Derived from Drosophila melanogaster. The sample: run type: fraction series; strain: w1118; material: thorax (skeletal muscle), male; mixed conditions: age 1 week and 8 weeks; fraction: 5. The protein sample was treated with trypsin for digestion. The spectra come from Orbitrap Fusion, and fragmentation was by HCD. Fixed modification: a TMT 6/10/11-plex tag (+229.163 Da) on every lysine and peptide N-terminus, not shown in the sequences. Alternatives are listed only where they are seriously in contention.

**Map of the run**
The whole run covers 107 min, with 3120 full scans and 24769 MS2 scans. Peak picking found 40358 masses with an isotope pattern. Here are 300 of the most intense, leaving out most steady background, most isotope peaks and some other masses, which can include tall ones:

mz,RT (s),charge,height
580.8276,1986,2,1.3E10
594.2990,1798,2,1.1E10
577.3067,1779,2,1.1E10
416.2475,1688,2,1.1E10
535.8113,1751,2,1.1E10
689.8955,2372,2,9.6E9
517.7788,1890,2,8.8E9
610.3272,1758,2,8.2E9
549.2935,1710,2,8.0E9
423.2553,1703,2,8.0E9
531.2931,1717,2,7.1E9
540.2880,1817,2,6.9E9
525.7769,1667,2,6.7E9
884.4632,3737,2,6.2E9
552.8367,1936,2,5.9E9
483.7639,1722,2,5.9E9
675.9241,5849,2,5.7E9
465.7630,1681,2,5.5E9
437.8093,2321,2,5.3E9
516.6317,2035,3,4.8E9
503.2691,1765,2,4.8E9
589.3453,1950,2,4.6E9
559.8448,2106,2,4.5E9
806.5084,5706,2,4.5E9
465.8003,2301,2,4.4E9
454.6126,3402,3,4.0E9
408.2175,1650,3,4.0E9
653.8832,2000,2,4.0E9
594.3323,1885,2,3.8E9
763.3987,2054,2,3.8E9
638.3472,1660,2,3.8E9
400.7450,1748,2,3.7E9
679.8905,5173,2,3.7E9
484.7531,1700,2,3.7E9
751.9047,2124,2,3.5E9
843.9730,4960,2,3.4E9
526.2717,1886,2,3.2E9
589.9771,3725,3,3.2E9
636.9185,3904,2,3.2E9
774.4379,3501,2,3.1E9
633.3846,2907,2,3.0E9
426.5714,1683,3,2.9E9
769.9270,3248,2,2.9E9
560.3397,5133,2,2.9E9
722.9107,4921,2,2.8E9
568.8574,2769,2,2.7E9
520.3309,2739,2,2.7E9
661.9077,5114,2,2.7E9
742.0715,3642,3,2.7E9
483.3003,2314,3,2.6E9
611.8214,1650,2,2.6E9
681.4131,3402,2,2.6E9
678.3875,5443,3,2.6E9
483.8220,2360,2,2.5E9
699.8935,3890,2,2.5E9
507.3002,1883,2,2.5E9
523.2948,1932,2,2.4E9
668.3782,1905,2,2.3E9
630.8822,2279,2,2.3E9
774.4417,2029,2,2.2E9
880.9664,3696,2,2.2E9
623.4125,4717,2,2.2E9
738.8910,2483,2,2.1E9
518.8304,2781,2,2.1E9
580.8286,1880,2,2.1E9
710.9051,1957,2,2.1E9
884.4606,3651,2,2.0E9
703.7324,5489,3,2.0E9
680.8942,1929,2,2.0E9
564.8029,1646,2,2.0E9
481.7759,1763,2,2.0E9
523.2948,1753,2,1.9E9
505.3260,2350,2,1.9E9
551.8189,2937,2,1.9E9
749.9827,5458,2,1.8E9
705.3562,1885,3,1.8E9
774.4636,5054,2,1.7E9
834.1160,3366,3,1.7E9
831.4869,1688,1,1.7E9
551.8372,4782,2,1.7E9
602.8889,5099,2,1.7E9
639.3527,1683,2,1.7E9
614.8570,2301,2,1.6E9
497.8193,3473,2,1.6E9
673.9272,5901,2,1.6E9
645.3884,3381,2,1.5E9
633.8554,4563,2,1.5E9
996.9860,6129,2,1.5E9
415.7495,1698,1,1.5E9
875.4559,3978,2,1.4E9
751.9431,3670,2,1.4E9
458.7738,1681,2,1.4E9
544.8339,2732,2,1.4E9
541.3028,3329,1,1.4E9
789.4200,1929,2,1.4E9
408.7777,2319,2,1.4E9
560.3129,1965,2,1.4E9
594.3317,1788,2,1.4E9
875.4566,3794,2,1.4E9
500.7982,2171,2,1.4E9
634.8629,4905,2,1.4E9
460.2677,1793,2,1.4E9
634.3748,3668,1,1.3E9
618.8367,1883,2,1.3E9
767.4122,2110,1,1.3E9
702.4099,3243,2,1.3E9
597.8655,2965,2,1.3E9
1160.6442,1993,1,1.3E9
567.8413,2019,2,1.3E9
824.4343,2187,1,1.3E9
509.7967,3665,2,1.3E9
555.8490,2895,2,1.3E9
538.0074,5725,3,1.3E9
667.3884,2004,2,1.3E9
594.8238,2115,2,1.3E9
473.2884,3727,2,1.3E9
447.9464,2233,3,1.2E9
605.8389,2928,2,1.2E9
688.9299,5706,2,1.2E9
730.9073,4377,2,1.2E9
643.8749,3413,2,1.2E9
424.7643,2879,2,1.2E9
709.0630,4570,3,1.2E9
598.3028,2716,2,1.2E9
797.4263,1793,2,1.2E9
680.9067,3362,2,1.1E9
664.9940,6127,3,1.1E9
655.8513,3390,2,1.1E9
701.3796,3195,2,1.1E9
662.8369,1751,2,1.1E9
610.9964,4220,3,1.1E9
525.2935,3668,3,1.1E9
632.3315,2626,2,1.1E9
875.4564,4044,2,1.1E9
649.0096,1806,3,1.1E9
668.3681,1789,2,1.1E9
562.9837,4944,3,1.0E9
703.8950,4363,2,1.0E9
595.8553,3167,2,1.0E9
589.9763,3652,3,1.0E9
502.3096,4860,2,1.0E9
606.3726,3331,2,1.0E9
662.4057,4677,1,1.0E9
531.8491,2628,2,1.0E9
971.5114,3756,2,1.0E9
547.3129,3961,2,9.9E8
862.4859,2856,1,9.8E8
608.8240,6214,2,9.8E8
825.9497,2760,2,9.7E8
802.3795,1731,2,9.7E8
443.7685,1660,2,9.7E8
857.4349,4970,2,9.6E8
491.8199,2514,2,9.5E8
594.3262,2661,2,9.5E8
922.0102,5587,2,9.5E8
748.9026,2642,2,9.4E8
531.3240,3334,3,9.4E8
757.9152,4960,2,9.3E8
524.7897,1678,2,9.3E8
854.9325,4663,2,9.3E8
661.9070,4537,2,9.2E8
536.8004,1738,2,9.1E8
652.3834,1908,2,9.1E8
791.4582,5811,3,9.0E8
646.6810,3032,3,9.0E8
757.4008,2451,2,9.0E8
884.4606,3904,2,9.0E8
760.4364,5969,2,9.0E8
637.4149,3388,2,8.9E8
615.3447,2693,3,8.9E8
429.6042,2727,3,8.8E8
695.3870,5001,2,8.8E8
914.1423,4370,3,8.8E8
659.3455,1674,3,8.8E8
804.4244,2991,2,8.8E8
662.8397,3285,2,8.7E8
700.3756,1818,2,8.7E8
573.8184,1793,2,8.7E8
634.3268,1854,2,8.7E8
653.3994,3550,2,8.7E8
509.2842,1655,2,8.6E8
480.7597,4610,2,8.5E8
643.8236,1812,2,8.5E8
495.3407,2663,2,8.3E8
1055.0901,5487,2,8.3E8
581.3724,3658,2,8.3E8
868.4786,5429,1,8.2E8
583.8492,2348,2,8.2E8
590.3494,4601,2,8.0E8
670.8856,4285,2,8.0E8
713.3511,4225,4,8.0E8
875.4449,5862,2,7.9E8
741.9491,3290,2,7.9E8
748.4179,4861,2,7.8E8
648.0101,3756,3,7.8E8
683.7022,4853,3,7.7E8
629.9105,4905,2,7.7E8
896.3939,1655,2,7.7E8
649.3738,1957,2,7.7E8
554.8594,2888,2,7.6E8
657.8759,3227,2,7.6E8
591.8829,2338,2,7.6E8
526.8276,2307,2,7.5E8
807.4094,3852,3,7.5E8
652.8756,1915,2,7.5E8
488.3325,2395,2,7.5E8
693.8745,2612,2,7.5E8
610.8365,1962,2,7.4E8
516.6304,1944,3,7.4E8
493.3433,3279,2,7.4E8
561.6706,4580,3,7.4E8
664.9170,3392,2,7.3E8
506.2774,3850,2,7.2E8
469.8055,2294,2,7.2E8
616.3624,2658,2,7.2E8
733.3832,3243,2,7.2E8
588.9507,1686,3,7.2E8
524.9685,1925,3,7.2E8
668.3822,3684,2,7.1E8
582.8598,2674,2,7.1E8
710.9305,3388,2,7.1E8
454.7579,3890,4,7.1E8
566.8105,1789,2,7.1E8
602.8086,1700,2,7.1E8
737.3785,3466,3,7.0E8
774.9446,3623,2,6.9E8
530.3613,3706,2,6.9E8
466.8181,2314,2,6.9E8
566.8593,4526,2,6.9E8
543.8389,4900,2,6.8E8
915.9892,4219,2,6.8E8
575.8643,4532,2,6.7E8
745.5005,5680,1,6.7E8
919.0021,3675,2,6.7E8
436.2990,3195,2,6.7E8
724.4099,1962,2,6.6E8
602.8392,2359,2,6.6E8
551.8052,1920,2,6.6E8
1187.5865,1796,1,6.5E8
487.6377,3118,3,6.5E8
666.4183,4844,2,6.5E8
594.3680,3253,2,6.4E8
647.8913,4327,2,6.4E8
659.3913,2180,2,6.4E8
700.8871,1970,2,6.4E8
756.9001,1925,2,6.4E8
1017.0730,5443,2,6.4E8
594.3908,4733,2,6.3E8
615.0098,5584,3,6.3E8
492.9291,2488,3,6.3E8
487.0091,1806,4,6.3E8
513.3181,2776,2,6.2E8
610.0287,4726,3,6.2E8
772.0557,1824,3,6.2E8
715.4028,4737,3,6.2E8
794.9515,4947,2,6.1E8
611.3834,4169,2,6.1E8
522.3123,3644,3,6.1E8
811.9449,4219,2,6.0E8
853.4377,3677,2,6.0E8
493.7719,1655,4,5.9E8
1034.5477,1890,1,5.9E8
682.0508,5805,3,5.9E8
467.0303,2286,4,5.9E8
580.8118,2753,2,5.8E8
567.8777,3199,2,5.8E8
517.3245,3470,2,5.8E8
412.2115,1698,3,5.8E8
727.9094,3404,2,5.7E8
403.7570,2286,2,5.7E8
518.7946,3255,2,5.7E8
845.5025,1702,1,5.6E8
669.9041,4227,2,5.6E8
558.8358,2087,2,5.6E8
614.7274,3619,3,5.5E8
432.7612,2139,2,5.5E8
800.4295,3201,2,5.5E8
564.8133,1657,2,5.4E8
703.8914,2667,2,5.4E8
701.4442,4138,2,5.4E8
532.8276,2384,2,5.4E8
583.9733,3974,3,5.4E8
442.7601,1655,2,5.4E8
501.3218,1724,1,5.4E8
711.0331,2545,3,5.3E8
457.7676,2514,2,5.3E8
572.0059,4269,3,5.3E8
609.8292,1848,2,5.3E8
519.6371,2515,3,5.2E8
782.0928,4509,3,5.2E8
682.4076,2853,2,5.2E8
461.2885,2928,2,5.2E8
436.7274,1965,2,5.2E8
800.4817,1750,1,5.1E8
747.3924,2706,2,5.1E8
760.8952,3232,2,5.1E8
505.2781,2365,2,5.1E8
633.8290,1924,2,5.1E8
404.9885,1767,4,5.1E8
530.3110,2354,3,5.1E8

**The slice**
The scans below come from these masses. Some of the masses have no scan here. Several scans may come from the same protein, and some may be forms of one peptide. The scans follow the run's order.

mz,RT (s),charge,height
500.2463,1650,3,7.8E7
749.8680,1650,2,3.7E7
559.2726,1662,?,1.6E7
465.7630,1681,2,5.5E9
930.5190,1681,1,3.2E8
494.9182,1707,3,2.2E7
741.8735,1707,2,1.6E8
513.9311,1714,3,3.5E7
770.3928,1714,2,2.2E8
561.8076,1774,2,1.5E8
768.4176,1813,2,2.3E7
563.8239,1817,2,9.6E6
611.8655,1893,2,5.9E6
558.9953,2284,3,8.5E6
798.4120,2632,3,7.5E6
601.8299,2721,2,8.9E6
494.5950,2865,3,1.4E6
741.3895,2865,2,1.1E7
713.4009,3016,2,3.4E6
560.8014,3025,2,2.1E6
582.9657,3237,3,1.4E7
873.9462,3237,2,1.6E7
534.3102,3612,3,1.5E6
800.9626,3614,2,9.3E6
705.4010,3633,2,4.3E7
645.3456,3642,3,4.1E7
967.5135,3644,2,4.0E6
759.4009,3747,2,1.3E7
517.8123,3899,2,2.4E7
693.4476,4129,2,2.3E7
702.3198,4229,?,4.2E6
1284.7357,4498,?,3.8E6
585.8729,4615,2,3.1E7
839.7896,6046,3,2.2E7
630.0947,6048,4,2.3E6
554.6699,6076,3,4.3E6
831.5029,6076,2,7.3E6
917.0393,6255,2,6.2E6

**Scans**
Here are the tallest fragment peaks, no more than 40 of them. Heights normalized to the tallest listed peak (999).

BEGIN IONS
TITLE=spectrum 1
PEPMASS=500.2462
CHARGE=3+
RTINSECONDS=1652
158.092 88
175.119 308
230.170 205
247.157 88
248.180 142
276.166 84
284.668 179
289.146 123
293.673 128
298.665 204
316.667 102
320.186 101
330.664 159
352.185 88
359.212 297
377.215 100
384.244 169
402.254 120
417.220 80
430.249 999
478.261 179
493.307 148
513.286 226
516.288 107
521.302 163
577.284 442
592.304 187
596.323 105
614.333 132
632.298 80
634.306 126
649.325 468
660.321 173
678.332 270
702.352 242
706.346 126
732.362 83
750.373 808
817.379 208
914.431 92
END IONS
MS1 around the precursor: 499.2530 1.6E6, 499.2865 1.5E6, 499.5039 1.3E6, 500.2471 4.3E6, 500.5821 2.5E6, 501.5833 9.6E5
Peak annotations:
- y_1-NH3, 158.092
- y_1, 175.119
- cleaved tag, 230.170
- y_2, 276.166
- b_1, 359.212
- y_3, 377.215
- a_2, 402.254
- b_2, 430.249
- y_4, 478.261
- b_3-CH4SO, 513.286
- b_3, 577.284
- y_5, 592.304
- b_4-CH4SO, 614.333
- y_6-NH3, 632.298
- y_6, 649.325
- b_4-H2O, 660.321
- b_4, 678.332
- y_7-H2O, 732.362
- y_7, 750.373
Ranked matches: {"EAM(ox)TATGNTTTR": "90%"}

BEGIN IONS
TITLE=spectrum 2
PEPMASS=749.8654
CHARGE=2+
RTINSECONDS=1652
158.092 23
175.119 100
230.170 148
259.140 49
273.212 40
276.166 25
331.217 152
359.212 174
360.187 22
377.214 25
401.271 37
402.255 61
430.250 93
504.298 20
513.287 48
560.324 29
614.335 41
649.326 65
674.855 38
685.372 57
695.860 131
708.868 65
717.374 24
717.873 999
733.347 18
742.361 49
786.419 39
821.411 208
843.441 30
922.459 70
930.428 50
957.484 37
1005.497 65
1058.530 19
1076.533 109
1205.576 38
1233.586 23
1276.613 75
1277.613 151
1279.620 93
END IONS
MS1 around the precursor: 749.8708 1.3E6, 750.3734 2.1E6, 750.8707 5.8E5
The same neutral mass as scan 1, in a different charge state and at about the same time. Recurring here: that scan's b_1, b_2, y_1, y_2, y_3 and y_6.
Peak annotations:
- y_1-NH3, 158.092
- y_1, 175.119
- cleaved tag, 230.170
- y_2-NH3, 259.140
- y_2, 276.166
- a_1, 331.217
- b_1, 359.212
- y_3-NH3, 360.187
- y_3, 377.214
- a_2, 402.255
- b_2, 430.250
- b_3-CH4SO, 513.287
- b_4-CH4SO, 614.335
- y_6, 649.326
- b_5-CH4SO, 685.372
- prec-CH4SO^2+, 717.873
- y_7-NH3, 733.347
- b_6-CH4SO, 786.419
- y_8, 821.411
- b_7-CH4SO, 843.441
- y_9, 922.459
- b_8-CH4SO, 957.484
- y_10-CH4SO, 1005.497
- b_9-CH4SO, 1058.530
- y_11-CH4SO, 1076.533
- b_10-H2O, 1205.576
Ranked matches: {"EAM(ox)TATGNTTTR": "90%"}

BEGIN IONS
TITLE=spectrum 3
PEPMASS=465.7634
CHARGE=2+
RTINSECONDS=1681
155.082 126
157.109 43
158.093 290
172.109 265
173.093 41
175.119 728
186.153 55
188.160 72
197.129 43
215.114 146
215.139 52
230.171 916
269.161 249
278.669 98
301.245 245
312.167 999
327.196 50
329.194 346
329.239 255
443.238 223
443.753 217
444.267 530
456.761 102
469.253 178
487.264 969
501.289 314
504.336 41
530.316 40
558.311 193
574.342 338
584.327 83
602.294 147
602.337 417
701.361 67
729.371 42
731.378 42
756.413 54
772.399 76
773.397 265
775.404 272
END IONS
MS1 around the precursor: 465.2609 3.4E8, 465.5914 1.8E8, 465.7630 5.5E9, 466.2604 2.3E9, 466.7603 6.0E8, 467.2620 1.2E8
Peak annotations:
- PG internal, 155.082
- y_1-H2O, 157.109
- y_1-NH3, 158.093
- y_1, 175.119
- y_2-NH3, 215.114
- cleaved tag, 230.171
- a_1, 301.245
- y_3-NH3, 312.167
- y_3, 329.194
- b_1, 329.239
- b_2, 444.267
- prec-H2O^2+, 456.761
- y_5-H2O, 469.253
- y_5, 487.264
- b_3, 501.289
- a_4, 574.342
- b_4-H2O, 584.327
- y_6, 602.294
- b_4, 602.337
- b_6, 756.413
Ranked matches: {"VDGTPGR": "98%"}

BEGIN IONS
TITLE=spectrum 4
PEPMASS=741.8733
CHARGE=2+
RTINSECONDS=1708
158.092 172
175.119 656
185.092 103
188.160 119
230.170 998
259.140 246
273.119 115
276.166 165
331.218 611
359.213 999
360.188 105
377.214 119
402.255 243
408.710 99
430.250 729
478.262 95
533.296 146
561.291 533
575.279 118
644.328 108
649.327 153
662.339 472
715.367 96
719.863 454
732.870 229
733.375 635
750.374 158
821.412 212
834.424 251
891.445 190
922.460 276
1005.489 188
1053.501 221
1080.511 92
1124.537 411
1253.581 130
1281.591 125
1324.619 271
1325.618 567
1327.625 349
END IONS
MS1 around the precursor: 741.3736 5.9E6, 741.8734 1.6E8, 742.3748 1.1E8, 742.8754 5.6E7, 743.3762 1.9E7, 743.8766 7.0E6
Compared with scan 2, this peptide measures about 15.98 Da lighter. The peaks in common include that scan's b_1, b_2, y_1, y_2, y_3, y_6, y_8 and y_9.
Peak annotations:
- y_1-NH3, 158.092
- y_1, 175.119
- cleaved tag, 230.170
- y_2-NH3, 259.140
- TGN internal, 273.119
- y_2, 276.166
- a_1, 331.218
- b_1, 359.213
- y_3-NH3, 360.188
- y_3, 377.214
- a_2, 402.255
- b_2, 430.250
- y_4, 478.262
- a_3, 533.296
- b_3, 561.291
- y_5-NH3, 575.279
- b_4-H2O, 644.328
- y_6, 649.327
- b_4, 662.339
- b_5-H2O, 715.367
- prec-H2O^2+, 732.870
- b_5, 733.375
- y_7, 750.374
- y_8, 821.412
- b_6, 834.424
- b_7, 891.445
- y_9, 922.460
- b_8, 1005.489
- y_10, 1053.501
- y_11, 1124.537
Ranked matches: {"EAMTATGNTTTR": "99%"}

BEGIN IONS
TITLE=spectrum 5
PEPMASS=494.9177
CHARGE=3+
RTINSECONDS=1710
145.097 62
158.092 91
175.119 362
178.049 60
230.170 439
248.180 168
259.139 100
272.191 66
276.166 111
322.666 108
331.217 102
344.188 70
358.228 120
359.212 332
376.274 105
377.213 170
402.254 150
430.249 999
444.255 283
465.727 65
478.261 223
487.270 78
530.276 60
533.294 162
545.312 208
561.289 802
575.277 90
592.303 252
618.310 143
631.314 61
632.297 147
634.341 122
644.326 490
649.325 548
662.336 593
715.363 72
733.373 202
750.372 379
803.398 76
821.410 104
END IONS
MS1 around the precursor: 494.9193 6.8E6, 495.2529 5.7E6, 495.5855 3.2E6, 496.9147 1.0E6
Same neutral mass as scan 4, at another charge and at about the same time. Recurring here: scan 4's b_5, y_1, y_2, y_3, y_4, y_6, y_7 and y_8.
Peak annotations:
- y_1-NH3, 158.092
- y_1, 175.119
- cleaved tag, 230.170
- y_2-NH3, 259.139
- y_2, 276.166
- a_1, 331.217
- b_1, 359.212
- y_3, 377.213
- a_2, 402.254
- b_2, 430.249
- y_4, 478.261
- a_3, 533.294
- b_3, 561.289
- y_5-NH3, 575.277
- y_5, 592.303
- y_6-H2O, 631.314
- y_6-NH3, 632.297
- a_4, 634.341
- b_4-H2O, 644.326
- y_6, 649.325
- b_4, 662.336
- b_5-H2O, 715.363
- b_5, 733.373
- y_7, 750.372
- y_8-H2O, 803.398
- y_8, 821.410
Ranked matches: {"EAMTATGNTTTR": "99%"}

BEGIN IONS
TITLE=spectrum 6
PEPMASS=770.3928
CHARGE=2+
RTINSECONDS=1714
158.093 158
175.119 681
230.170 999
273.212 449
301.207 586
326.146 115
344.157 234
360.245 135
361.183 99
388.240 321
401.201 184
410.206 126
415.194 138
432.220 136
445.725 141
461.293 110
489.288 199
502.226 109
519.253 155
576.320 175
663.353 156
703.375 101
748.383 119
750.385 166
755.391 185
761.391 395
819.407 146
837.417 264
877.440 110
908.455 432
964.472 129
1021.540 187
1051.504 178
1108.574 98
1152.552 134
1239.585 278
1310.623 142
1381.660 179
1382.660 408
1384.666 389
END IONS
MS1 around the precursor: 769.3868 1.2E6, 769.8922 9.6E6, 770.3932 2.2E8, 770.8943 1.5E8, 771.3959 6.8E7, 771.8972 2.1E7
Peak annotations:
- y_1-NH3, 158.093
- y_1, 175.119
- cleaved tag, 230.170
- a_1, 273.212
- b_1, 301.207
- y_3-NH3, 344.157
- a_2, 360.245
- y_3, 361.183
- b_2, 388.240
- y_4-NH3, 415.194
- y_4, 432.220
- a_3, 461.293
- b_3, 489.288
- y_5-NH3, 502.226
- y_5, 519.253
- b_4, 576.320
- b_5, 663.353
- y_7, 703.375
- b_6, 750.385
- prec-H2O^2+, 761.391
- b_7-H2O, 819.407
- b_7, 837.417
- y_9, 877.440
- b_8, 908.455
- y_10, 964.472
- b_9, 1021.540
- y_11, 1051.504
- b_10, 1108.574
- y_12, 1152.552
- y_13, 1239.585
Ranked matches: {"ASTSSSSALSAGER": "99%"}

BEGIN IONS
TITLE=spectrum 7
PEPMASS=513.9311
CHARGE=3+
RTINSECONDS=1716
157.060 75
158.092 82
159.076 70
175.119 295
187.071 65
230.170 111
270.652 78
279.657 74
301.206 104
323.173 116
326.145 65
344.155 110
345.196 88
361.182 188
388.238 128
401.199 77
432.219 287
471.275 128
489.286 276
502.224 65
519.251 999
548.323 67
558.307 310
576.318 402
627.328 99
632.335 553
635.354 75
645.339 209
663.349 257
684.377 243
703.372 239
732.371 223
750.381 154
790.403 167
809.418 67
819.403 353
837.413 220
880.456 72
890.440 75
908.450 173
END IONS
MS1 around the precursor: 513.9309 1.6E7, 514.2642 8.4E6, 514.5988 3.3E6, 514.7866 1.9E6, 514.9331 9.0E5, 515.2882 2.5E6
The same neutral mass as scan 6, in a different charge state and at about the same time. The peaks in common include that scan's b_6, b_7, b_8, y_1, y_3, y_4, y_5 and y_7.
Peak annotations:
- y_1-NH3, 158.092
- SA internal, 159.076
- y_1, 175.119
- GE internal, 187.071
- cleaved tag, 230.170
- b_1, 301.206
- y_3-NH3, 344.155
- y_3, 361.182
- b_2, 388.238
- y_4, 432.219
- b_3-H2O, 471.275
- b_3, 489.286
- y_5-NH3, 502.224
- y_5, 519.251
- a_4, 548.323
- b_4-H2O, 558.307
- b_4, 576.318
- y_6, 632.335
- a_5, 635.354
- b_5-H2O, 645.339
- b_5, 663.349
- y_7, 703.372
- b_6-H2O, 732.371
- b_6, 750.381
- y_8, 790.403
- a_7, 809.418
- b_7-H2O, 819.403
- b_7, 837.413
- a_8, 880.456
- b_8-H2O, 890.440
- b_8, 908.450
Ranked matches: {"ASTSSSSALSAGER": "99%"}

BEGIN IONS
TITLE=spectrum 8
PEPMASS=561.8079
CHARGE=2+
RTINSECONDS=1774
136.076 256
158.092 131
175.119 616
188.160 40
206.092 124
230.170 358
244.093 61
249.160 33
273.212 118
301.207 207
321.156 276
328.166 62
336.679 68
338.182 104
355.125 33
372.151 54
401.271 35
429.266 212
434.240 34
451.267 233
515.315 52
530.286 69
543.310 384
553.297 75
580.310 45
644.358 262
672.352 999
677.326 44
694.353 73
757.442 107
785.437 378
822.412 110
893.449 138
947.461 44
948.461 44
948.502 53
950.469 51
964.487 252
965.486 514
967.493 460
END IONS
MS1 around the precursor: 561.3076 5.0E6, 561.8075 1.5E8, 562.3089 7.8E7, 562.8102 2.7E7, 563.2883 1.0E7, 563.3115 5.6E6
Peak annotations:
- immonium Y, 136.076
- y_1-NH3, 158.092
- y_1, 175.119
- cleaved tag, 230.170
- NE internal, 244.093
- a_1, 273.212
- b_1, 301.207
- y_2-NH3, 321.156
- y_2, 338.182
- QNE internal, 372.151
- a_2, 401.271
- b_2, 429.266
- y_3-NH3, 434.240
- y_3, 451.267
- a_3, 515.315
- b_3, 543.310
- prec-NH3^2+, 553.297
- y_4, 580.310
- a_4, 644.358
- b_4, 672.352
- y_5-NH3, 677.326
- y_5, 694.353
- a_5, 757.442
- b_5, 785.437
- y_6, 822.412
- b_6, 948.502
Ranked matches: {"AQNEIYR": "99%"}

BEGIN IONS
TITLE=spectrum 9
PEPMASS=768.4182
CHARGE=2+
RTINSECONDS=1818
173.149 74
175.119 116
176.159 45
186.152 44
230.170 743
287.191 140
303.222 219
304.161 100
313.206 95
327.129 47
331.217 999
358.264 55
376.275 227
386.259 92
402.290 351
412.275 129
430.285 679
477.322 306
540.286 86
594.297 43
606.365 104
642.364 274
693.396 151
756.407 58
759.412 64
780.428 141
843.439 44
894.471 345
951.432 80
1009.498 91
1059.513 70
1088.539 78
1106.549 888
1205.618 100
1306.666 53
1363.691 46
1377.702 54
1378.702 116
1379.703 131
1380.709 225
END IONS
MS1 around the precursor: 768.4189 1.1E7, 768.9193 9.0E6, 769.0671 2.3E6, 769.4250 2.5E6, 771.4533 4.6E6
Peak annotations:
- cleaved tag, 230.170
- a_1, 303.222
- PDN internal, 327.129
- b_1, 331.217
- y_1-H2O, 358.264
- y_1, 376.275
- a_2, 402.290
- b_2-H2O, 412.275
- b_2, 430.285
- y_2, 477.322
- y_3, 606.365
- b_4, 642.364
- y_4, 693.396
- b_5, 756.407
- prec-H2O^2+, 759.412
- y_5, 780.428
- b_6, 843.439
- y_6, 894.471
- y_7, 1009.498
- b_8, 1059.513
- y_8-H2O, 1088.539
- y_8, 1106.549
- y_9, 1205.618
Ranked matches: {"TVPDNSSETK": "99%"}

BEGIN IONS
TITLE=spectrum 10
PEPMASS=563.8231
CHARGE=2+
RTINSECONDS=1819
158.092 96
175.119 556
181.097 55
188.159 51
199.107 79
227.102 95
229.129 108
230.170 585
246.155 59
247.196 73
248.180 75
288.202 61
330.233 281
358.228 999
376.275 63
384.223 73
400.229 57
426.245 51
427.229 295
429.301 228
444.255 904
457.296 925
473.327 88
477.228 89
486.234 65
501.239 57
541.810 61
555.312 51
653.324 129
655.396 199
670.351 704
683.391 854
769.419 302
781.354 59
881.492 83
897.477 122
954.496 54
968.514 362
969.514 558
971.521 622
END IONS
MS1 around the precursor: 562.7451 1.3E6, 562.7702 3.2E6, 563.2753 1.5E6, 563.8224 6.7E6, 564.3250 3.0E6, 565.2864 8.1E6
Peak annotations:
- y_1-NH3, 158.092
- y_1, 175.119
- PT-H2O internal, 181.097
- PT internal, 199.107
- PE internal, 227.102
- y_2-NH3, 229.129
- cleaved tag, 230.170
- y_2, 246.155
- a_1, 330.233
- b_1, 358.228
- y_4-H2O, 426.245
- y_4-NH3, 427.229
- a_2, 429.301
- y_4, 444.255
- b_2, 457.296
- prec-NH3^2+, 555.312
- y_6-NH3, 653.324
- a_4, 655.396
- y_6, 670.351
- b_4, 683.391
- y_7, 769.419
- b_6, 881.492
Ranked matches: {"QVPEPTAR": "99%"}

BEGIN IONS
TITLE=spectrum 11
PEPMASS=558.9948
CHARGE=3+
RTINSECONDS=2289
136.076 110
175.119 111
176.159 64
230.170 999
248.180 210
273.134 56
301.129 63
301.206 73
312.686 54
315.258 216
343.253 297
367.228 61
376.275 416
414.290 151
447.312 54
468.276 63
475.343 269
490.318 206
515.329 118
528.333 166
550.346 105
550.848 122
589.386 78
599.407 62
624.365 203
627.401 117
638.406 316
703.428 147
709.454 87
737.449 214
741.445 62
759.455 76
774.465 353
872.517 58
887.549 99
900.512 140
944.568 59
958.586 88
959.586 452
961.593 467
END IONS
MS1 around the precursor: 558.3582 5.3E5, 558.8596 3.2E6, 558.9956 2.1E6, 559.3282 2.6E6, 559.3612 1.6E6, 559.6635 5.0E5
Peak annotations:
- immonium Y, 136.076
- cleaved tag, 230.170
- b_4^2+, 312.686
- b_1, 367.228
- y_1, 376.275
- b_2, 468.276
- y_2, 475.343
- b_4, 624.365
- y_3, 638.406
- a_5, 709.454
- b_5, 737.449
- a_6, 872.517
- b_6, 900.512
Ranked matches: {"HTVGLYHYVK": "99%"}

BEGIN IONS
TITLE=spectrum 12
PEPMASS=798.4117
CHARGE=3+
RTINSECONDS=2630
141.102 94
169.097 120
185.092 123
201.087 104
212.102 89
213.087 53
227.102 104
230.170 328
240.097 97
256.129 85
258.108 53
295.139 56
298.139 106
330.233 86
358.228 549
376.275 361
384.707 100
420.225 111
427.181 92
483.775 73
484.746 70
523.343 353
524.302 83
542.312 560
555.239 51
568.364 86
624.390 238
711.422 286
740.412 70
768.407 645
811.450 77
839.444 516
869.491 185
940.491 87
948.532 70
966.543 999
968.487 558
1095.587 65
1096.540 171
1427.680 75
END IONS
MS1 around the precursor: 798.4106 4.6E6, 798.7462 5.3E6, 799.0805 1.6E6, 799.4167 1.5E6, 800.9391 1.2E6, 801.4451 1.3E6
Peak annotations:
- PA-CO internal, 141.102
- PA internal, 169.097
- PS internal, 185.092
- EA internal, 201.087
- PE internal, 227.102
- cleaved tag, 230.170
- EQ-H2O internal, 240.097
- PAS internal, 256.129
- EQ internal, 258.108
- PEA internal, 298.139
- a_1, 330.233
- b_1, 358.228
- y_1, 376.275
- PEAE internal, 427.181
- y_7^2+, 483.775
- y_2, 523.343
- b_3-H2O, 524.302
- b_3, 542.312
- PEAEQ internal, 555.239
- y_3, 624.390
- y_4, 711.422
- a_5, 740.412
- b_5, 768.407
- a_6, 811.450
- b_6, 839.444
- y_6, 869.491
- a_7, 940.491
- y_7-H2O, 948.532
- y_7, 966.543
- b_7, 968.487
- y_8, 1095.587
- b_8, 1096.540
- b_11, 1427.680
Ranked matches: {"QPSPEAEQTTEPASSTFK": "99%"}

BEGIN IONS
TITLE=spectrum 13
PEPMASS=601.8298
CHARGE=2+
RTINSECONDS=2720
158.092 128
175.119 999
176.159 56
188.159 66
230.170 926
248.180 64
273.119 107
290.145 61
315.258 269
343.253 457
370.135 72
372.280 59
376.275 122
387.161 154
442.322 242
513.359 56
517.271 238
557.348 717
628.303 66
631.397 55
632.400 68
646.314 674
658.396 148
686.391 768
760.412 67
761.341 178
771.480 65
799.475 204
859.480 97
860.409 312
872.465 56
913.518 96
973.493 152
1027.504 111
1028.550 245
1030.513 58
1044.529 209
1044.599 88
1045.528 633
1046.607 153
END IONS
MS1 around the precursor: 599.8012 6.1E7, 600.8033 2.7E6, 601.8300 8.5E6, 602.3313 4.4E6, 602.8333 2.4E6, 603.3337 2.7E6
Peak annotations:
- y_1-NH3, 158.092
- y_1, 175.119
- cleaved tag, 230.170
- y_2-NH3, 273.119
- y_2, 290.145
- a_1, 315.258
- b_1, 343.253
- y_3-NH3, 387.161
- b_2, 442.322
- y_4, 517.271
- b_3, 557.348
- y_5-H2O, 628.303
- y_5, 646.314
- a_4, 658.396
- b_4, 686.391
- y_6, 761.341
- a_5, 771.480
- b_5, 799.475
- y_7, 860.409
- b_6, 913.518
- b_7, 1028.550
Ranked matches: {"LVDEINDR": "99%"}

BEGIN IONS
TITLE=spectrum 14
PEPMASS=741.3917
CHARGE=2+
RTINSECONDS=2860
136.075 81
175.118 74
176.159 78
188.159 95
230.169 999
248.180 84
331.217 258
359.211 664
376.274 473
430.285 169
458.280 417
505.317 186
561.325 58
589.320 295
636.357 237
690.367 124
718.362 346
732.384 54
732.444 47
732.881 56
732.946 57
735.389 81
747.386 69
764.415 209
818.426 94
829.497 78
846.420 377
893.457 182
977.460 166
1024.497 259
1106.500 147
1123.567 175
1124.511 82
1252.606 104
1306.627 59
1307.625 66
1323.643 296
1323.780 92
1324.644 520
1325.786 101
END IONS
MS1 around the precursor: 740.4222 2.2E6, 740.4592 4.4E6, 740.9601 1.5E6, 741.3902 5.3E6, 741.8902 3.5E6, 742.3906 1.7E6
Peak annotations:
- cleaved tag, 230.169
- a_1, 331.217
- b_1, 359.211
- y_1, 376.274
- a_2, 430.285
- b_2, 458.280
- y_2, 505.317
- a_3, 561.325
- b_3, 589.320
- y_3, 636.357
- a_4, 690.367
- b_4, 718.362
- prec-H2O^2+, 732.384
- prec-NH3^2+, 732.881
- y_4-NH3, 747.386
- y_4, 764.415
- a_5, 818.426
- b_5, 846.420
- y_5, 893.457
- b_6, 977.460
- y_6, 1024.497
- b_7, 1106.500
- y_7, 1123.567
Ranked matches: {"EVMEQMEK": "99%"}

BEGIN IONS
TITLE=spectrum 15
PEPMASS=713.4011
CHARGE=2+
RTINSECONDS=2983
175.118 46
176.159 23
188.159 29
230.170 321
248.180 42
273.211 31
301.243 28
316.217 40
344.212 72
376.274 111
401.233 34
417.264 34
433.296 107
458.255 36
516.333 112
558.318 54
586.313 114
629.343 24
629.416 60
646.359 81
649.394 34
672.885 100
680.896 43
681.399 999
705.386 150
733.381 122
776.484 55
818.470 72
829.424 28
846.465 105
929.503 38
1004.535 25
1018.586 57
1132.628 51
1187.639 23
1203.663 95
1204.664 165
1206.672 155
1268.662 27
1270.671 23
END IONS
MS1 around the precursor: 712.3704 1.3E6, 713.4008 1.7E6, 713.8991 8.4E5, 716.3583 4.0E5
Peak annotations:
- cleaved tag, 230.170
- a_1, 316.217
- b_1, 344.212
- y_1, 376.274
- b_2, 401.233
- y_2, 433.296
- b_3, 458.255
- y_3-CH4SO, 516.333
- a_4, 558.318
- b_4, 586.313
- y_4-CH4SO, 629.416
- prec-CH4SO^2+, 681.399
- a_5, 705.386
- b_5, 733.381
- y_5-CH4SO, 776.484
- a_6, 818.470
- b_6, 846.465
- b_7-CH4SO, 929.503
- y_8-CH4SO, 1018.586
Ranked matches: {"NGGQFLM(ox)GK": "99%"}

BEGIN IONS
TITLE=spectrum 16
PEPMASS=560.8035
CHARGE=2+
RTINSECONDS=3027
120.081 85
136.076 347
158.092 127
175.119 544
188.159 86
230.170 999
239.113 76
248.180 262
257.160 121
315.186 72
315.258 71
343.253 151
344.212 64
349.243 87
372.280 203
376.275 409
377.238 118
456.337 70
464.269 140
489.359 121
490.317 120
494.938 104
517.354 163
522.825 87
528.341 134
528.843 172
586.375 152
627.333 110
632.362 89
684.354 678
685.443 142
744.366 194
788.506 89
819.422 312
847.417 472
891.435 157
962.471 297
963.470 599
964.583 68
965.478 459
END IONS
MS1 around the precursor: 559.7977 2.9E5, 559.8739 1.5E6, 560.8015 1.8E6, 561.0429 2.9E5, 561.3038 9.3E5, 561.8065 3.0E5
Peak annotations:
- immonium F, 120.081
- immonium Y, 136.076
- y_1-NH3, 158.092
- y_1, 175.119
- cleaved tag, 230.170
- y_2-NH3, 257.160
- a_1, 349.243
- b_1, 377.238
- b_2, 464.269
- b_3, 627.333
- b_4, 684.354
- y_6, 744.366
- a_5, 819.422
- b_5, 847.417
Ranked matches: {"FSYGYVR": "99%"}

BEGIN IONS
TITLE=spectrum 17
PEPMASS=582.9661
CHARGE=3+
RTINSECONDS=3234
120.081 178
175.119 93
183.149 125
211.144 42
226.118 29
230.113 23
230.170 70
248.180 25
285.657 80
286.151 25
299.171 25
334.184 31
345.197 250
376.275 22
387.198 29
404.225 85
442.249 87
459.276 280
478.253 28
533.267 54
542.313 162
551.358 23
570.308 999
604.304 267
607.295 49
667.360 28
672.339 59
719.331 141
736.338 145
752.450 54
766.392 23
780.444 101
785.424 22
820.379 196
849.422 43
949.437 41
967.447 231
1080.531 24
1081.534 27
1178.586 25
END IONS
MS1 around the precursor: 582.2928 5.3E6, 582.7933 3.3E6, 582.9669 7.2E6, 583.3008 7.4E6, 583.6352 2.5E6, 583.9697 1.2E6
Peak annotations:
- immonium F, 120.081
- y_1, 175.119
- PL-CO internal, 183.149
- PL internal, 211.144
- PQ internal, 226.118
- TQ internal, 230.113
- cleaved tag, 230.170
- y_2-NH3, 286.151
- b_1, 345.197
- y_3-NH3, 387.198
- y_3, 404.225
- b_2, 442.249
- y_4, 533.267
- a_3, 542.313
- b_3, 570.308
- y_5, 604.304
- b_4, 667.360
- y_6, 719.331
- a_5, 752.450
- b_5, 780.444
- y_7, 820.379
- y_8-H2O, 949.437
- y_8, 967.447
- y_9, 1080.531
- y_9 M+1, 1081.534
Ranked matches: {"DPQPLFTDAETQR": "99%"}

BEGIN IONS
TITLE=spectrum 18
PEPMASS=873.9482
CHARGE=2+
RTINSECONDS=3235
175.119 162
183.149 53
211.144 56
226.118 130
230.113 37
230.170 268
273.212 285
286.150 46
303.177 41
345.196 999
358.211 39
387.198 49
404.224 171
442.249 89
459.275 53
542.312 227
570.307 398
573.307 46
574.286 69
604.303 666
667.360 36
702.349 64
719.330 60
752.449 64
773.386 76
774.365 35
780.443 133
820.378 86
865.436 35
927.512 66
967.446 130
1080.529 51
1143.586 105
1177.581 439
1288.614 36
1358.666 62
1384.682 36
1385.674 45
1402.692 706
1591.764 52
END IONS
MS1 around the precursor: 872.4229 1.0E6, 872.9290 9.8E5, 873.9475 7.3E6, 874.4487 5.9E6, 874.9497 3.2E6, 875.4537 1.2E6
The same neutral mass as scan 17, at another charge and at about the same time. Recurring here: scan 17's b_5, y_1, y_3, y_5, y_6, y_7, y_8 and y_9.
Peak annotations:
- y_1, 175.119
- PL-CO internal, 183.149
- PL internal, 211.144
- PQ internal, 226.118
- TQ internal, 230.113
- cleaved tag, 230.170
- y_2-NH3, 286.150
- y_2, 303.177
- b_1, 345.196
- PLF internal, 358.211
- y_3-NH3, 387.198
- y_3, 404.224
- b_2, 442.249
- a_3, 542.312
- b_3, 570.307
- PLFTD internal, 574.286
- y_5, 604.303
- b_4, 667.360
- y_6, 719.330
- a_5, 752.449
- b_5, 780.443
- y_7, 820.378
- prec-NH3^2+, 865.436
- b_6, 927.512
- y_8, 967.446
- y_9, 1080.529
- b_8, 1143.586
- y_10, 1177.581
- y_11-NH3, 1288.614
- y_12-H2O, 1384.682
- y_12-NH3, 1385.674
- y_12, 1402.692
Ranked matches: {"DPQPLFTDAETQR": "99%"}

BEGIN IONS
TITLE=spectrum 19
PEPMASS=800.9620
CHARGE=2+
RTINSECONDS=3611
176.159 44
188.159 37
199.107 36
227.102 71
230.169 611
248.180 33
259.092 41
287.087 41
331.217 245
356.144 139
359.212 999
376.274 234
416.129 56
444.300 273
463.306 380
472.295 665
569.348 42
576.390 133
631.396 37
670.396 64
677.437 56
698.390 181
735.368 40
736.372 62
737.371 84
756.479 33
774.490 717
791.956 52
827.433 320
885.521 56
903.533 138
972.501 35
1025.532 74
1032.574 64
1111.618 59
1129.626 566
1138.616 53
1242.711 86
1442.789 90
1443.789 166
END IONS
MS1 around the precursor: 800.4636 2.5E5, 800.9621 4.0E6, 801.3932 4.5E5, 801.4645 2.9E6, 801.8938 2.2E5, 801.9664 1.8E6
Peak annotations:
- PT internal, 199.107
- PE internal, 227.102
- cleaved tag, 230.169
- EE internal, 259.092
- a_1, 331.217
- PEE internal, 356.144
- b_1, 359.212
- y_1, 376.274
- a_2, 444.300
- y_2, 463.306
- b_2, 472.295
- b_3, 569.348
- y_3, 576.390
- a_4, 670.396
- y_4, 677.437
- b_4, 698.390
- y_5-H2O, 756.479
- y_5, 774.490
- prec-H2O^2+, 791.956
- b_5, 827.433
- y_6-H2O, 885.521
- y_6, 903.533
- b_7, 1025.532
- y_7, 1032.574
- y_8-H2O, 1111.618
- y_8, 1129.626
- b_8, 1138.616
- y_9, 1242.711
Ranked matches: {"ELPEEPTISK": "99%"}

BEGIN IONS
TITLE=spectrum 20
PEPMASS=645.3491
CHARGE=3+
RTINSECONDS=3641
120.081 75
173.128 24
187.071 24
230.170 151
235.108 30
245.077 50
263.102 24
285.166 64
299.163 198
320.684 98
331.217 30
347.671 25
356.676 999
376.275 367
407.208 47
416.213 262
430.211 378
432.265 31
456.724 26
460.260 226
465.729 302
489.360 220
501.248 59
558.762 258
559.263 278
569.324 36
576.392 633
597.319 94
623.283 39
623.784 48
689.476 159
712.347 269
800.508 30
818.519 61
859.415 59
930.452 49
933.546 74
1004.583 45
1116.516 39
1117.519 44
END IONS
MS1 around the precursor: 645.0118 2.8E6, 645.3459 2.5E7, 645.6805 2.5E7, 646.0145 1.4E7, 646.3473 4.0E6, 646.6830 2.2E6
Peak annotations:
- immonium F, 120.081
- AD internal, 187.071
- cleaved tag, 230.170
- DF-CO internal, 235.108
- DE internal, 245.077
- DF internal, 263.102
- b_3^2+, 299.163
- b_1, 331.217
- b_4-H2O^2+, 347.671
- b_4^2+, 356.676
- y_1, 376.275
- b_5^2+, 430.211
- a_2, 432.265
- b_6-H2O^2+, 456.724
- b_2, 460.260
- b_6^2+, 465.729
- y_2, 489.360
- b_7^2+, 501.248
- b_8^2+, 558.762
- b_8^2+ M+1, 559.263
- a_3, 569.324
- y_3, 576.392
- b_3, 597.319
- b_9^2+, 623.283
- b_9^2+ M+1, 623.784
- y_4, 689.476
- b_4, 712.347
- y_5-H2O, 800.508
- y_5, 818.519
- b_5, 859.415
- b_6, 930.452
- y_6, 933.546
- y_7, 1004.583
- b_8, 1116.516
- b_8 M+1, 1117.519
Ranked matches: {"TEHDFAADEISLK": "99%"}

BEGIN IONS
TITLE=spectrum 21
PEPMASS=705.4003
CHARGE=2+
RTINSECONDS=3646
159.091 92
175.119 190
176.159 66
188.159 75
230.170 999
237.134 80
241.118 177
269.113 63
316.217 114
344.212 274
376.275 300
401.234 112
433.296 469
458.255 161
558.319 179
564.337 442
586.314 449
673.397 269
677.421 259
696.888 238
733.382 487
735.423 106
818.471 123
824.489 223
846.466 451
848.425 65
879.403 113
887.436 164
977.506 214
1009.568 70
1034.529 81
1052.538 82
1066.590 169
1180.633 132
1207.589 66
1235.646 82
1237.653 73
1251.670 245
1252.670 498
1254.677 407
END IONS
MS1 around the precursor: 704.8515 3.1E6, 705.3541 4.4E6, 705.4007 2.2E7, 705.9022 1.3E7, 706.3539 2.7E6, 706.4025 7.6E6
Against scan 15, this peptide measures about 16.00 Da lighter. Recurring here: scan 15's b_1, b_2, b_3, b_4, b_5, b_6, y_1 and y_2.
Peak annotations:
- cleaved tag, 230.170
- a_1, 316.217
- b_1, 344.212
- y_1, 376.275
- b_2, 401.234
- y_2, 433.296
- b_3, 458.255
- a_4, 558.319
- y_3, 564.337
- b_4, 586.314
- y_4, 677.421
- prec-NH3^2+, 696.888
- b_5, 733.382
- a_6, 818.471
- y_5, 824.489
- b_6, 846.466
- b_7, 977.506
- y_7, 1009.568
- b_8, 1034.529
- y_8, 1066.590
Ranked matches: {"NGGQFLMGK": "99%"}

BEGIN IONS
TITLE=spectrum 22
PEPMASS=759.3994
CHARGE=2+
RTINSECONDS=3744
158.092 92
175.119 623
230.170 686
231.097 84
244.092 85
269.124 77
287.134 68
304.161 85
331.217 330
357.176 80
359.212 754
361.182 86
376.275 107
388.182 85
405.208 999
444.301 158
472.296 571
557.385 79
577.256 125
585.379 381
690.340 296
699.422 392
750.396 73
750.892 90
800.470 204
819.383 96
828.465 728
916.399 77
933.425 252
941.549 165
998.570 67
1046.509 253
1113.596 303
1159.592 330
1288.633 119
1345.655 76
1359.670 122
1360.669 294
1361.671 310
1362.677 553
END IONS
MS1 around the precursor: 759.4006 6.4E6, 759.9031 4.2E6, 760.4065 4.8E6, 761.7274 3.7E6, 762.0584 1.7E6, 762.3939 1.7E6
Peak annotations:
- y_1-NH3, 158.092
- y_1, 175.119
- cleaved tag, 230.170
- TE internal, 231.097
- NE internal, 244.092
- y_2-NH3, 287.134
- y_2, 304.161
- a_1, 331.217
- LNE internal, 357.176
- b_1, 359.212
- y_3-NH3, 388.182
- y_3, 405.208
- a_2, 444.301
- b_2, 472.296
- a_3, 557.385
- y_5, 577.256
- b_3, 585.379
- y_6, 690.340
- b_4, 699.422
- prec-H2O^2+, 750.396
- prec-NH3^2+, 750.892
- a_5, 800.470
- y_7, 819.383
- b_5, 828.465
- y_8-NH3, 916.399
- y_8, 933.425
- b_6, 941.549
- b_7, 998.570
- y_9, 1046.509
- b_8, 1113.596
- y_10, 1159.592
Ranked matches: {"ELLNEIGDTER": "99%"}

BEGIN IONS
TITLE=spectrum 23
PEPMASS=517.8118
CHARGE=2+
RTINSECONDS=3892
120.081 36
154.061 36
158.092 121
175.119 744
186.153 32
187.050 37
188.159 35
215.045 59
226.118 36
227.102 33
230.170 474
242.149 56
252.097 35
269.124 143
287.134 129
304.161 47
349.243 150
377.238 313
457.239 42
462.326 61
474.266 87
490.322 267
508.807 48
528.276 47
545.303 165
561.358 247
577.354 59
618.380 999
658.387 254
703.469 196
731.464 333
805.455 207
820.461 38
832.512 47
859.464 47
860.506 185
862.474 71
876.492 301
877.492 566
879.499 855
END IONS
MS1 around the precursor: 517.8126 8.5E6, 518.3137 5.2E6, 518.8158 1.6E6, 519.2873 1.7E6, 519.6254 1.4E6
Peak annotations:
- immonium F, 120.081
- y_1-NH3, 158.092
- y_1, 175.119
- cleaved tag, 230.170
- LAG internal, 242.149
- y_2-NH3, 287.134
- y_2, 304.161
- a_1, 349.243
- b_1, 377.238
- y_4-NH3, 457.239
- a_2, 462.326
- y_4, 474.266
- b_2, 490.322
- prec-H2O^2+, 508.807
- y_5-NH3, 528.276
- y_5, 545.303
- b_3, 561.358
- b_4, 618.380
- y_6, 658.387
- a_5, 703.469
- b_5, 731.464
- a_6, 832.512
- b_6, 860.506
Ranked matches: {"FLAGIER": "99%"}

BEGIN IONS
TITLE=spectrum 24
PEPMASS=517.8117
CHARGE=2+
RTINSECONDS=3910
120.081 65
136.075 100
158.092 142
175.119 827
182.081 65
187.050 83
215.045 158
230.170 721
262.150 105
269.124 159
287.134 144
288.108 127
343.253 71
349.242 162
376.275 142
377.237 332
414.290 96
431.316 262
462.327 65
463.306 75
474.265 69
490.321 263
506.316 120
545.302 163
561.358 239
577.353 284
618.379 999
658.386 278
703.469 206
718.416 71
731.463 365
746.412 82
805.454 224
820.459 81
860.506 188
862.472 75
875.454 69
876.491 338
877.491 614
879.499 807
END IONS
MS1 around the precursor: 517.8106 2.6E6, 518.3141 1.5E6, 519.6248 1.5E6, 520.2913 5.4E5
The same precursor as scan 23 and at about the same time. Shared peaks include that scan's b_3, b_4, b_5, b_6, y_1, y_4, y_5 and y_6.
Peak annotations:
- immonium F, 120.081
- y_1-NH3, 158.092
- y_1, 175.119
- cleaved tag, 230.170
- y_2-NH3, 287.134
- a_1, 349.242
- b_1, 377.237
- a_2, 462.327
- y_4, 474.265
- b_2, 490.321
- y_5, 545.302
- b_3, 561.358
- b_4, 618.379
- y_6, 658.386
- a_5, 703.469
- b_5, 731.463
- b_6, 860.506
Ranked matches: {"FLAGIER": "99%"}

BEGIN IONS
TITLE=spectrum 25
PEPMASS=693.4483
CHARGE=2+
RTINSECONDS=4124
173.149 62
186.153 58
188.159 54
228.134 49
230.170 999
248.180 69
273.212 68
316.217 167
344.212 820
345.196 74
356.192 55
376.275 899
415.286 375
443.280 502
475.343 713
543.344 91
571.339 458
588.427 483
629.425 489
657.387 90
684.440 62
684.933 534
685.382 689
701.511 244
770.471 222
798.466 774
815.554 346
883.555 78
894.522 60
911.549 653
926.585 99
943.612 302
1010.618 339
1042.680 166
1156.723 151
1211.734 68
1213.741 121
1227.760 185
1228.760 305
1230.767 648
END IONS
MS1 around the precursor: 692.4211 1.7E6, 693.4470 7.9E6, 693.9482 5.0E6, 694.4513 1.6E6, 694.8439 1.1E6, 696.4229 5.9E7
Peak annotations:
- VQ internal, 228.134
- cleaved tag, 230.170
- a_1, 316.217
- b_1, 344.212
- QNL internal, 356.192
- y_1, 376.275
- a_2, 415.286
- b_2, 443.280
- y_2, 475.343
- a_3, 543.344
- b_3, 571.339
- y_3, 588.427
- a_4, 657.387
- prec-H2O^2+, 684.440
- prec-NH3^2+, 684.933
- b_4, 685.382
- y_4, 701.511
- a_5, 770.471
- b_5, 798.466
- y_5, 815.554
- a_6, 883.555
- b_6-NH3, 894.522
- b_6, 911.549
- y_6-NH3, 926.585
- y_6, 943.612
- b_7, 1010.618
- y_7, 1042.680
Ranked matches: {"NVQNLIVK": "99%"}

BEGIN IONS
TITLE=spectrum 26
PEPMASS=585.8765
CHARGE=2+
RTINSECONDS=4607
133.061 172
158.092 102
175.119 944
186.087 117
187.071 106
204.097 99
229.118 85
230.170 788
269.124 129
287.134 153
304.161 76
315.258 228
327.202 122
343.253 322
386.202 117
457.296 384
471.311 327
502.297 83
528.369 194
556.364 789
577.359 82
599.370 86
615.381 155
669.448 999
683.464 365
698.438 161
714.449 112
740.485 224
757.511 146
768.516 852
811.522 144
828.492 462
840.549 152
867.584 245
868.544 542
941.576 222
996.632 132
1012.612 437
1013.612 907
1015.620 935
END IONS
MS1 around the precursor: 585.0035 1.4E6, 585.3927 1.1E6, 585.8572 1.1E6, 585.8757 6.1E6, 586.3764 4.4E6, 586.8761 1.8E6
Peak annotations:
- y_1-NH3, 158.092
- y_1, 175.119
- VE internal, 229.118
- cleaved tag, 230.170
- y_2-NH3, 287.134
- y_2, 304.161
- a_1, 315.258
- NVL internal, 327.202
- b_1, 343.253
- y_3-NH3, 386.202
- b_2, 457.296
- y_4, 502.297
- a_3, 528.369
- b_3, 556.364
- prec-NH3^2+, 577.359
- y_5, 615.381
- b_4, 669.448
- y_6, 714.449
- b_5, 768.516
- y_7, 828.492
- b_6, 867.584
- b_7, 996.632
Ranked matches: {"LNVLVVER": "90%"}

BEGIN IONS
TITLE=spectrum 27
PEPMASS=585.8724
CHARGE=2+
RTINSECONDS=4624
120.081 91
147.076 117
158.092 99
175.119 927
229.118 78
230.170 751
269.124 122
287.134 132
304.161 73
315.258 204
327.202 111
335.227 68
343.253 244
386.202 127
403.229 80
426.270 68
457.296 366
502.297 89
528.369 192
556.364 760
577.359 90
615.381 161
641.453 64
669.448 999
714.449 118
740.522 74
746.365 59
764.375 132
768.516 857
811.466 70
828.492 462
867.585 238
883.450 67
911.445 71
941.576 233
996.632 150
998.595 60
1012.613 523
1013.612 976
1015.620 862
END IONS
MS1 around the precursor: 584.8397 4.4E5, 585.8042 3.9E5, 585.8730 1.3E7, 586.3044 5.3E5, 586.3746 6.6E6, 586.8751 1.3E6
The same precursor as scan 26 and at about the same time. Shared peaks include that scan's b_6, b_7, y_1, y_2, y_4, y_5, y_6 and y_7.
Peak annotations:
- y_1-NH3, 158.092
- y_1, 175.119
- VE internal, 229.118
- cleaved tag, 230.170
- y_2-NH3, 287.134
- y_2, 304.161
- a_1, 315.258
- NVL internal, 327.202
- b_1, 343.253
- y_3-NH3, 386.202
- y_3, 403.229
- NVLV internal, 426.270
- b_2, 457.296
- y_4, 502.297
- a_3, 528.369
- b_3, 556.364
- prec-NH3^2+, 577.359
- y_5, 615.381
- a_4, 641.453
- b_4, 669.448
- y_6, 714.449
- a_5, 740.522
- b_5, 768.516
- y_7-NH3, 811.466
- y_7, 828.492
- b_6, 867.585
- b_7, 996.632
Ranked matches: {"LNVLVVER": "99%"}

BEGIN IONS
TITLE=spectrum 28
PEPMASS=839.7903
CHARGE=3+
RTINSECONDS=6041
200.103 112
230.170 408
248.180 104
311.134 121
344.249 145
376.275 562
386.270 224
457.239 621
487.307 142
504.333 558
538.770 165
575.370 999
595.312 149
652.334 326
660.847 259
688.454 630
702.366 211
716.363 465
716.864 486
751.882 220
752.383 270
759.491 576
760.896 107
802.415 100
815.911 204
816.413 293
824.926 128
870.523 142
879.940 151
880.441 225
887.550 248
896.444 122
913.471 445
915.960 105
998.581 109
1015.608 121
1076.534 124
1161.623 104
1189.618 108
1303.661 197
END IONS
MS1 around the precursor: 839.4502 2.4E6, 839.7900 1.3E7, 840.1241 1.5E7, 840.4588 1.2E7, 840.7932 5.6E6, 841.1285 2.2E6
Peak annotations:
- QA internal, 200.103
- cleaved tag, 230.170
- y_1, 376.275
- b_1, 386.270
- b_5^2+, 457.239
- y_2-NH3, 487.307
- y_2, 504.333
- b_6^2+, 538.770
- y_3, 575.370
- b_7^2+, 595.312
- b_8^2+, 652.334
- y_4, 688.454
- b_9^2+, 716.363
- b_9^2+ M+1, 716.864
- b_10^2+, 751.882
- b_10^2+ M+1, 752.383
- y_5, 759.491
- b_11^2+, 815.911
- b_11^2+ M+1, 816.413
- y_6-NH3, 870.523
- b_12^2+, 879.940
- b_12^2+ M+1, 880.441
- y_6, 887.550
- b_5-NH3, 896.444
- b_5, 913.471
- y_7-NH3, 998.581
- y_7, 1015.608
- b_6, 1076.534
- a_7, 1161.623
- b_7, 1189.618
- b_8, 1303.661
Ranked matches: {"RPWEDYLNQAQQALAQK": "99%"}

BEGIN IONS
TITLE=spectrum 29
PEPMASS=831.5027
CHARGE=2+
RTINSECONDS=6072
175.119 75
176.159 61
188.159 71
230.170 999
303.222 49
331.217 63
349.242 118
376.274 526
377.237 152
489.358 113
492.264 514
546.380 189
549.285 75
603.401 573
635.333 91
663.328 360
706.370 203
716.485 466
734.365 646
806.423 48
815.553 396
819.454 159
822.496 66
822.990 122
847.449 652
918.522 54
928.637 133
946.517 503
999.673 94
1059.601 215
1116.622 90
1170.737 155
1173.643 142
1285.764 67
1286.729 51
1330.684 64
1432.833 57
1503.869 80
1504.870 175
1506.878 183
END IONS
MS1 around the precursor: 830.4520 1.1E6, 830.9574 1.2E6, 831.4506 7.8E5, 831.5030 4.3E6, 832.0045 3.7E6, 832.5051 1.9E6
Peak annotations:
- cleaved tag, 230.170
- a_1, 349.242
- y_1, 376.274
- b_1, 377.237
- y_2, 489.358
- b_2, 492.264
- y_3, 546.380
- b_3, 549.285
- y_4, 603.401
- a_4, 635.333
- b_4, 663.328
- a_5, 706.370
- y_5, 716.485
- b_5, 734.365
- y_6, 815.553
- a_6, 819.454
- prec-H2O^2+, 822.496
- prec-NH3^2+, 822.990
- b_6, 847.449
- a_7, 918.522
- y_7, 928.637
- b_7, 946.517
- y_8, 999.673
- b_8, 1059.601
- b_9, 1116.622
- y_10, 1170.737
- b_10, 1173.643
- y_11, 1285.764
- b_11, 1286.729
Ranked matches: {"FDGNAIVLGGIK": "99%"}

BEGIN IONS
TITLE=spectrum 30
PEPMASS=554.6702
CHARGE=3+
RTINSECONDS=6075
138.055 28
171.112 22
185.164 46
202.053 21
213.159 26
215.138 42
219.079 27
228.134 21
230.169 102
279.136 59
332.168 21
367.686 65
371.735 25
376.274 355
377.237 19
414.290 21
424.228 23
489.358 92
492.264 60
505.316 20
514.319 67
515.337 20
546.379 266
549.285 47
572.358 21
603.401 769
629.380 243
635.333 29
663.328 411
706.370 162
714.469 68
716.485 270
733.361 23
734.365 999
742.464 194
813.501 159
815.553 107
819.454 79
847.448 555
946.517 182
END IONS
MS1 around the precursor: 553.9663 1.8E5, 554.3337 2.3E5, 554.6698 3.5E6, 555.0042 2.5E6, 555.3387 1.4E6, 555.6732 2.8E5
The same neutral mass as scan 29, in a different charge state and at about the same time. The peaks in common include scan 29's b_6, b_7, y_1, y_2, y_3, y_4, y_5 and y_6.
Peak annotations:
- LG internal, 171.112
- IV-CO internal, 185.164
- IV internal, 213.159
- LGG internal, 228.134
- cleaved tag, 230.169
- y_1, 376.274
- b_1, 377.237
- y_2, 489.358
- b_2, 492.264
- y_3, 546.379
- b_3, 549.285
- y_4, 603.401
- a_4, 635.333
- b_4, 663.328
- a_5, 706.370
- y_5, 716.485
- b_5, 734.365
- y_6, 815.553
- a_6, 819.454
- b_6, 847.448
- b_7, 946.517
Ranked matches: {"FDGNAIVLGGIK": "99%"}

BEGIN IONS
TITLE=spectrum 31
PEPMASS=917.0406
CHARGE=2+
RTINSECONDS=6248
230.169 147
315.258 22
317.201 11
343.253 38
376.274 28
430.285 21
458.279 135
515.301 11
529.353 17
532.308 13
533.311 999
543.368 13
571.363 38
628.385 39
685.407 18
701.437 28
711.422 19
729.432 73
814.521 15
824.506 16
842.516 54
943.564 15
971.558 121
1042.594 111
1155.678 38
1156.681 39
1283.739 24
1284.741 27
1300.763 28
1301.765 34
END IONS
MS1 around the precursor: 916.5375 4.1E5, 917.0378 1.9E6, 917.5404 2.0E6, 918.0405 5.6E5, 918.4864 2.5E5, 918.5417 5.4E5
Peak annotations:
- cleaved tag, 230.169
- b_1, 317.201
- y_1, 376.274
- b_2, 430.285
- b_3, 529.353
Ranked matches: {"SLVPDVYNLNLK": "55%", "SAQGRIEELRSK isolated at M+1": "10%"}
Different peptides fit this precursor.

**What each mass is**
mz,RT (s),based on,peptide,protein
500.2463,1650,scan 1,EAM(ox)TATGNTTTR,"Uncharacterized protein, isoform G (A0A6H2EDG9)"
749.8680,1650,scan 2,EAM(ox)TATGNTTTR,"Uncharacterized protein, isoform G (A0A6H2EDG9)"
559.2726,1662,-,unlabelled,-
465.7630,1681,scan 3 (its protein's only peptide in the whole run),VDGTPGR,mt:CoII (rests on one peptide)
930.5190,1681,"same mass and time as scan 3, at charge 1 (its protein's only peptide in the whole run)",VDGTPGR,mt:CoII (rests on one peptide)
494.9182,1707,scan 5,EAMTATGNTTTR,"Uncharacterized protein, isoform G (A0A6H2EDG9)"
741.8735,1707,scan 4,EAMTATGNTTTR,"Uncharacterized protein, isoform G (A0A6H2EDG9)"
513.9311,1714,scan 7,ASTSSSSALSAGER,brp
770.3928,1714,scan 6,ASTSSSSALSAGER,brp
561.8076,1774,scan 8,AQNEIYR,brp
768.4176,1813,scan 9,TVPDNSSETK,mRpS22
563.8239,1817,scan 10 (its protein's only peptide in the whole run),QVPEPTAR,Taz (rests on one peptide)
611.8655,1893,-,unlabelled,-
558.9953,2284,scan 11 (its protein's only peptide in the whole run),HTVGLYHYVK,RE30975p (Q8SYW2) (rests on one peptide)
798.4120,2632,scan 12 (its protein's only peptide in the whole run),QPSPEAEQTTEPASSTFK,Elp5 (rests on one peptide)
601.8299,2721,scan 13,LVDEINDR,"Uncharacterized protein, isoform G (A0A6H2EDG9)"
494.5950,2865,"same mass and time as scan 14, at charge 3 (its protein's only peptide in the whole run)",EVMEQMEK,arginine kinase (T1W135) (rests on one peptide)
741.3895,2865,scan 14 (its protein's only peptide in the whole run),EVMEQMEK,arginine kinase (T1W135) (rests on one peptide)
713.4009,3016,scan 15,NGGQFLM(ox)GK,GH23390p (Q95SI7)
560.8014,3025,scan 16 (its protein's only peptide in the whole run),FSYGYVR,ZnT86D (rests on one peptide)
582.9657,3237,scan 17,DPQPLFTDAETQR,mRpS22
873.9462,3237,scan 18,DPQPLFTDAETQR,mRpS22
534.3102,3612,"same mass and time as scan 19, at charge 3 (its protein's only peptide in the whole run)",ELPEEPTISK,"Uncharacterized protein, isoform B (Q9VRA1) (rests on one peptide)"
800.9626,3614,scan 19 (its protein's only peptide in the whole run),ELPEEPTISK,"Uncharacterized protein, isoform B (Q9VRA1) (rests on one peptide)"
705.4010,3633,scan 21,NGGQFLMGK,GH23390p (Q95SI7)
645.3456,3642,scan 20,TEHDFAADEISLK,mRpS22
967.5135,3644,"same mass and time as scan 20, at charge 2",TEHDFAADEISLK,mRpS22
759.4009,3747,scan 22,ELLNEIGDTER,LP23833p (Q9VBT6)
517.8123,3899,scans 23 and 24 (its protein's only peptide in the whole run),FLAGIER,AANATL2 (rests on one peptide)
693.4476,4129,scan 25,NVQNLIVK,LP23833p (Q9VBT6)
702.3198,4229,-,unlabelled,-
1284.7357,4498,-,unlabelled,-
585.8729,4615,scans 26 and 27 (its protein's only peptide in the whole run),LNVLVVER,FAD-dependent oxidoreductase domain-containing protein 1 (A8WHM4) (rests on one peptide)
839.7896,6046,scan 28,RPWEDYLNQAQQALAQK,"Uncharacterized protein, isoform G (A0A6H2EDG9)"
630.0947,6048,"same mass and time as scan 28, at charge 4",RPWEDYLNQAQQALAQK,"Uncharacterized protein, isoform G (A0A6H2EDG9)"
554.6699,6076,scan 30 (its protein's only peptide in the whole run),FDGNAIVLGGIK,Gfat1 (rests on one peptide)
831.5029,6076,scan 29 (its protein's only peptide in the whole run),FDGNAIVLGGIK,Gfat1 (rests on one peptide)
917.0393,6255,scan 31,SLVPDVYNLNLK (uncertain),"GH23390p (Q95SI7), if the peptide is right"

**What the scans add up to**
- Scans 1, 2, 4, 5, 13 and 28: 3 peptides of Uncharacterized protein, isoform G (Dmel\CG12065, A0A6H2EDG9). These scans cover residues 103-110, 453-464 and 554-570 of its 706 residues.
- Scans 6, 7 and 8: 2 peptides of Bruchpilot, isoform N (brp, A0ACD4DAP6). These scans cover residues 1393-1399 and 1680-1693 of its 2243 residues.
- Scans 9, 17, 18 and 20: 3 peptides of GH07821p (mRpS22, Q9VAY9). These scans cover residues 38-50, 68-77 and 334-346 of its 393 residues.
- Scans 22 and 25: 2 peptides of LP23833p (Dmel\CG10514, Q9VBT6). These scans cover residues 62-69 and 104-114 of its 413 residues.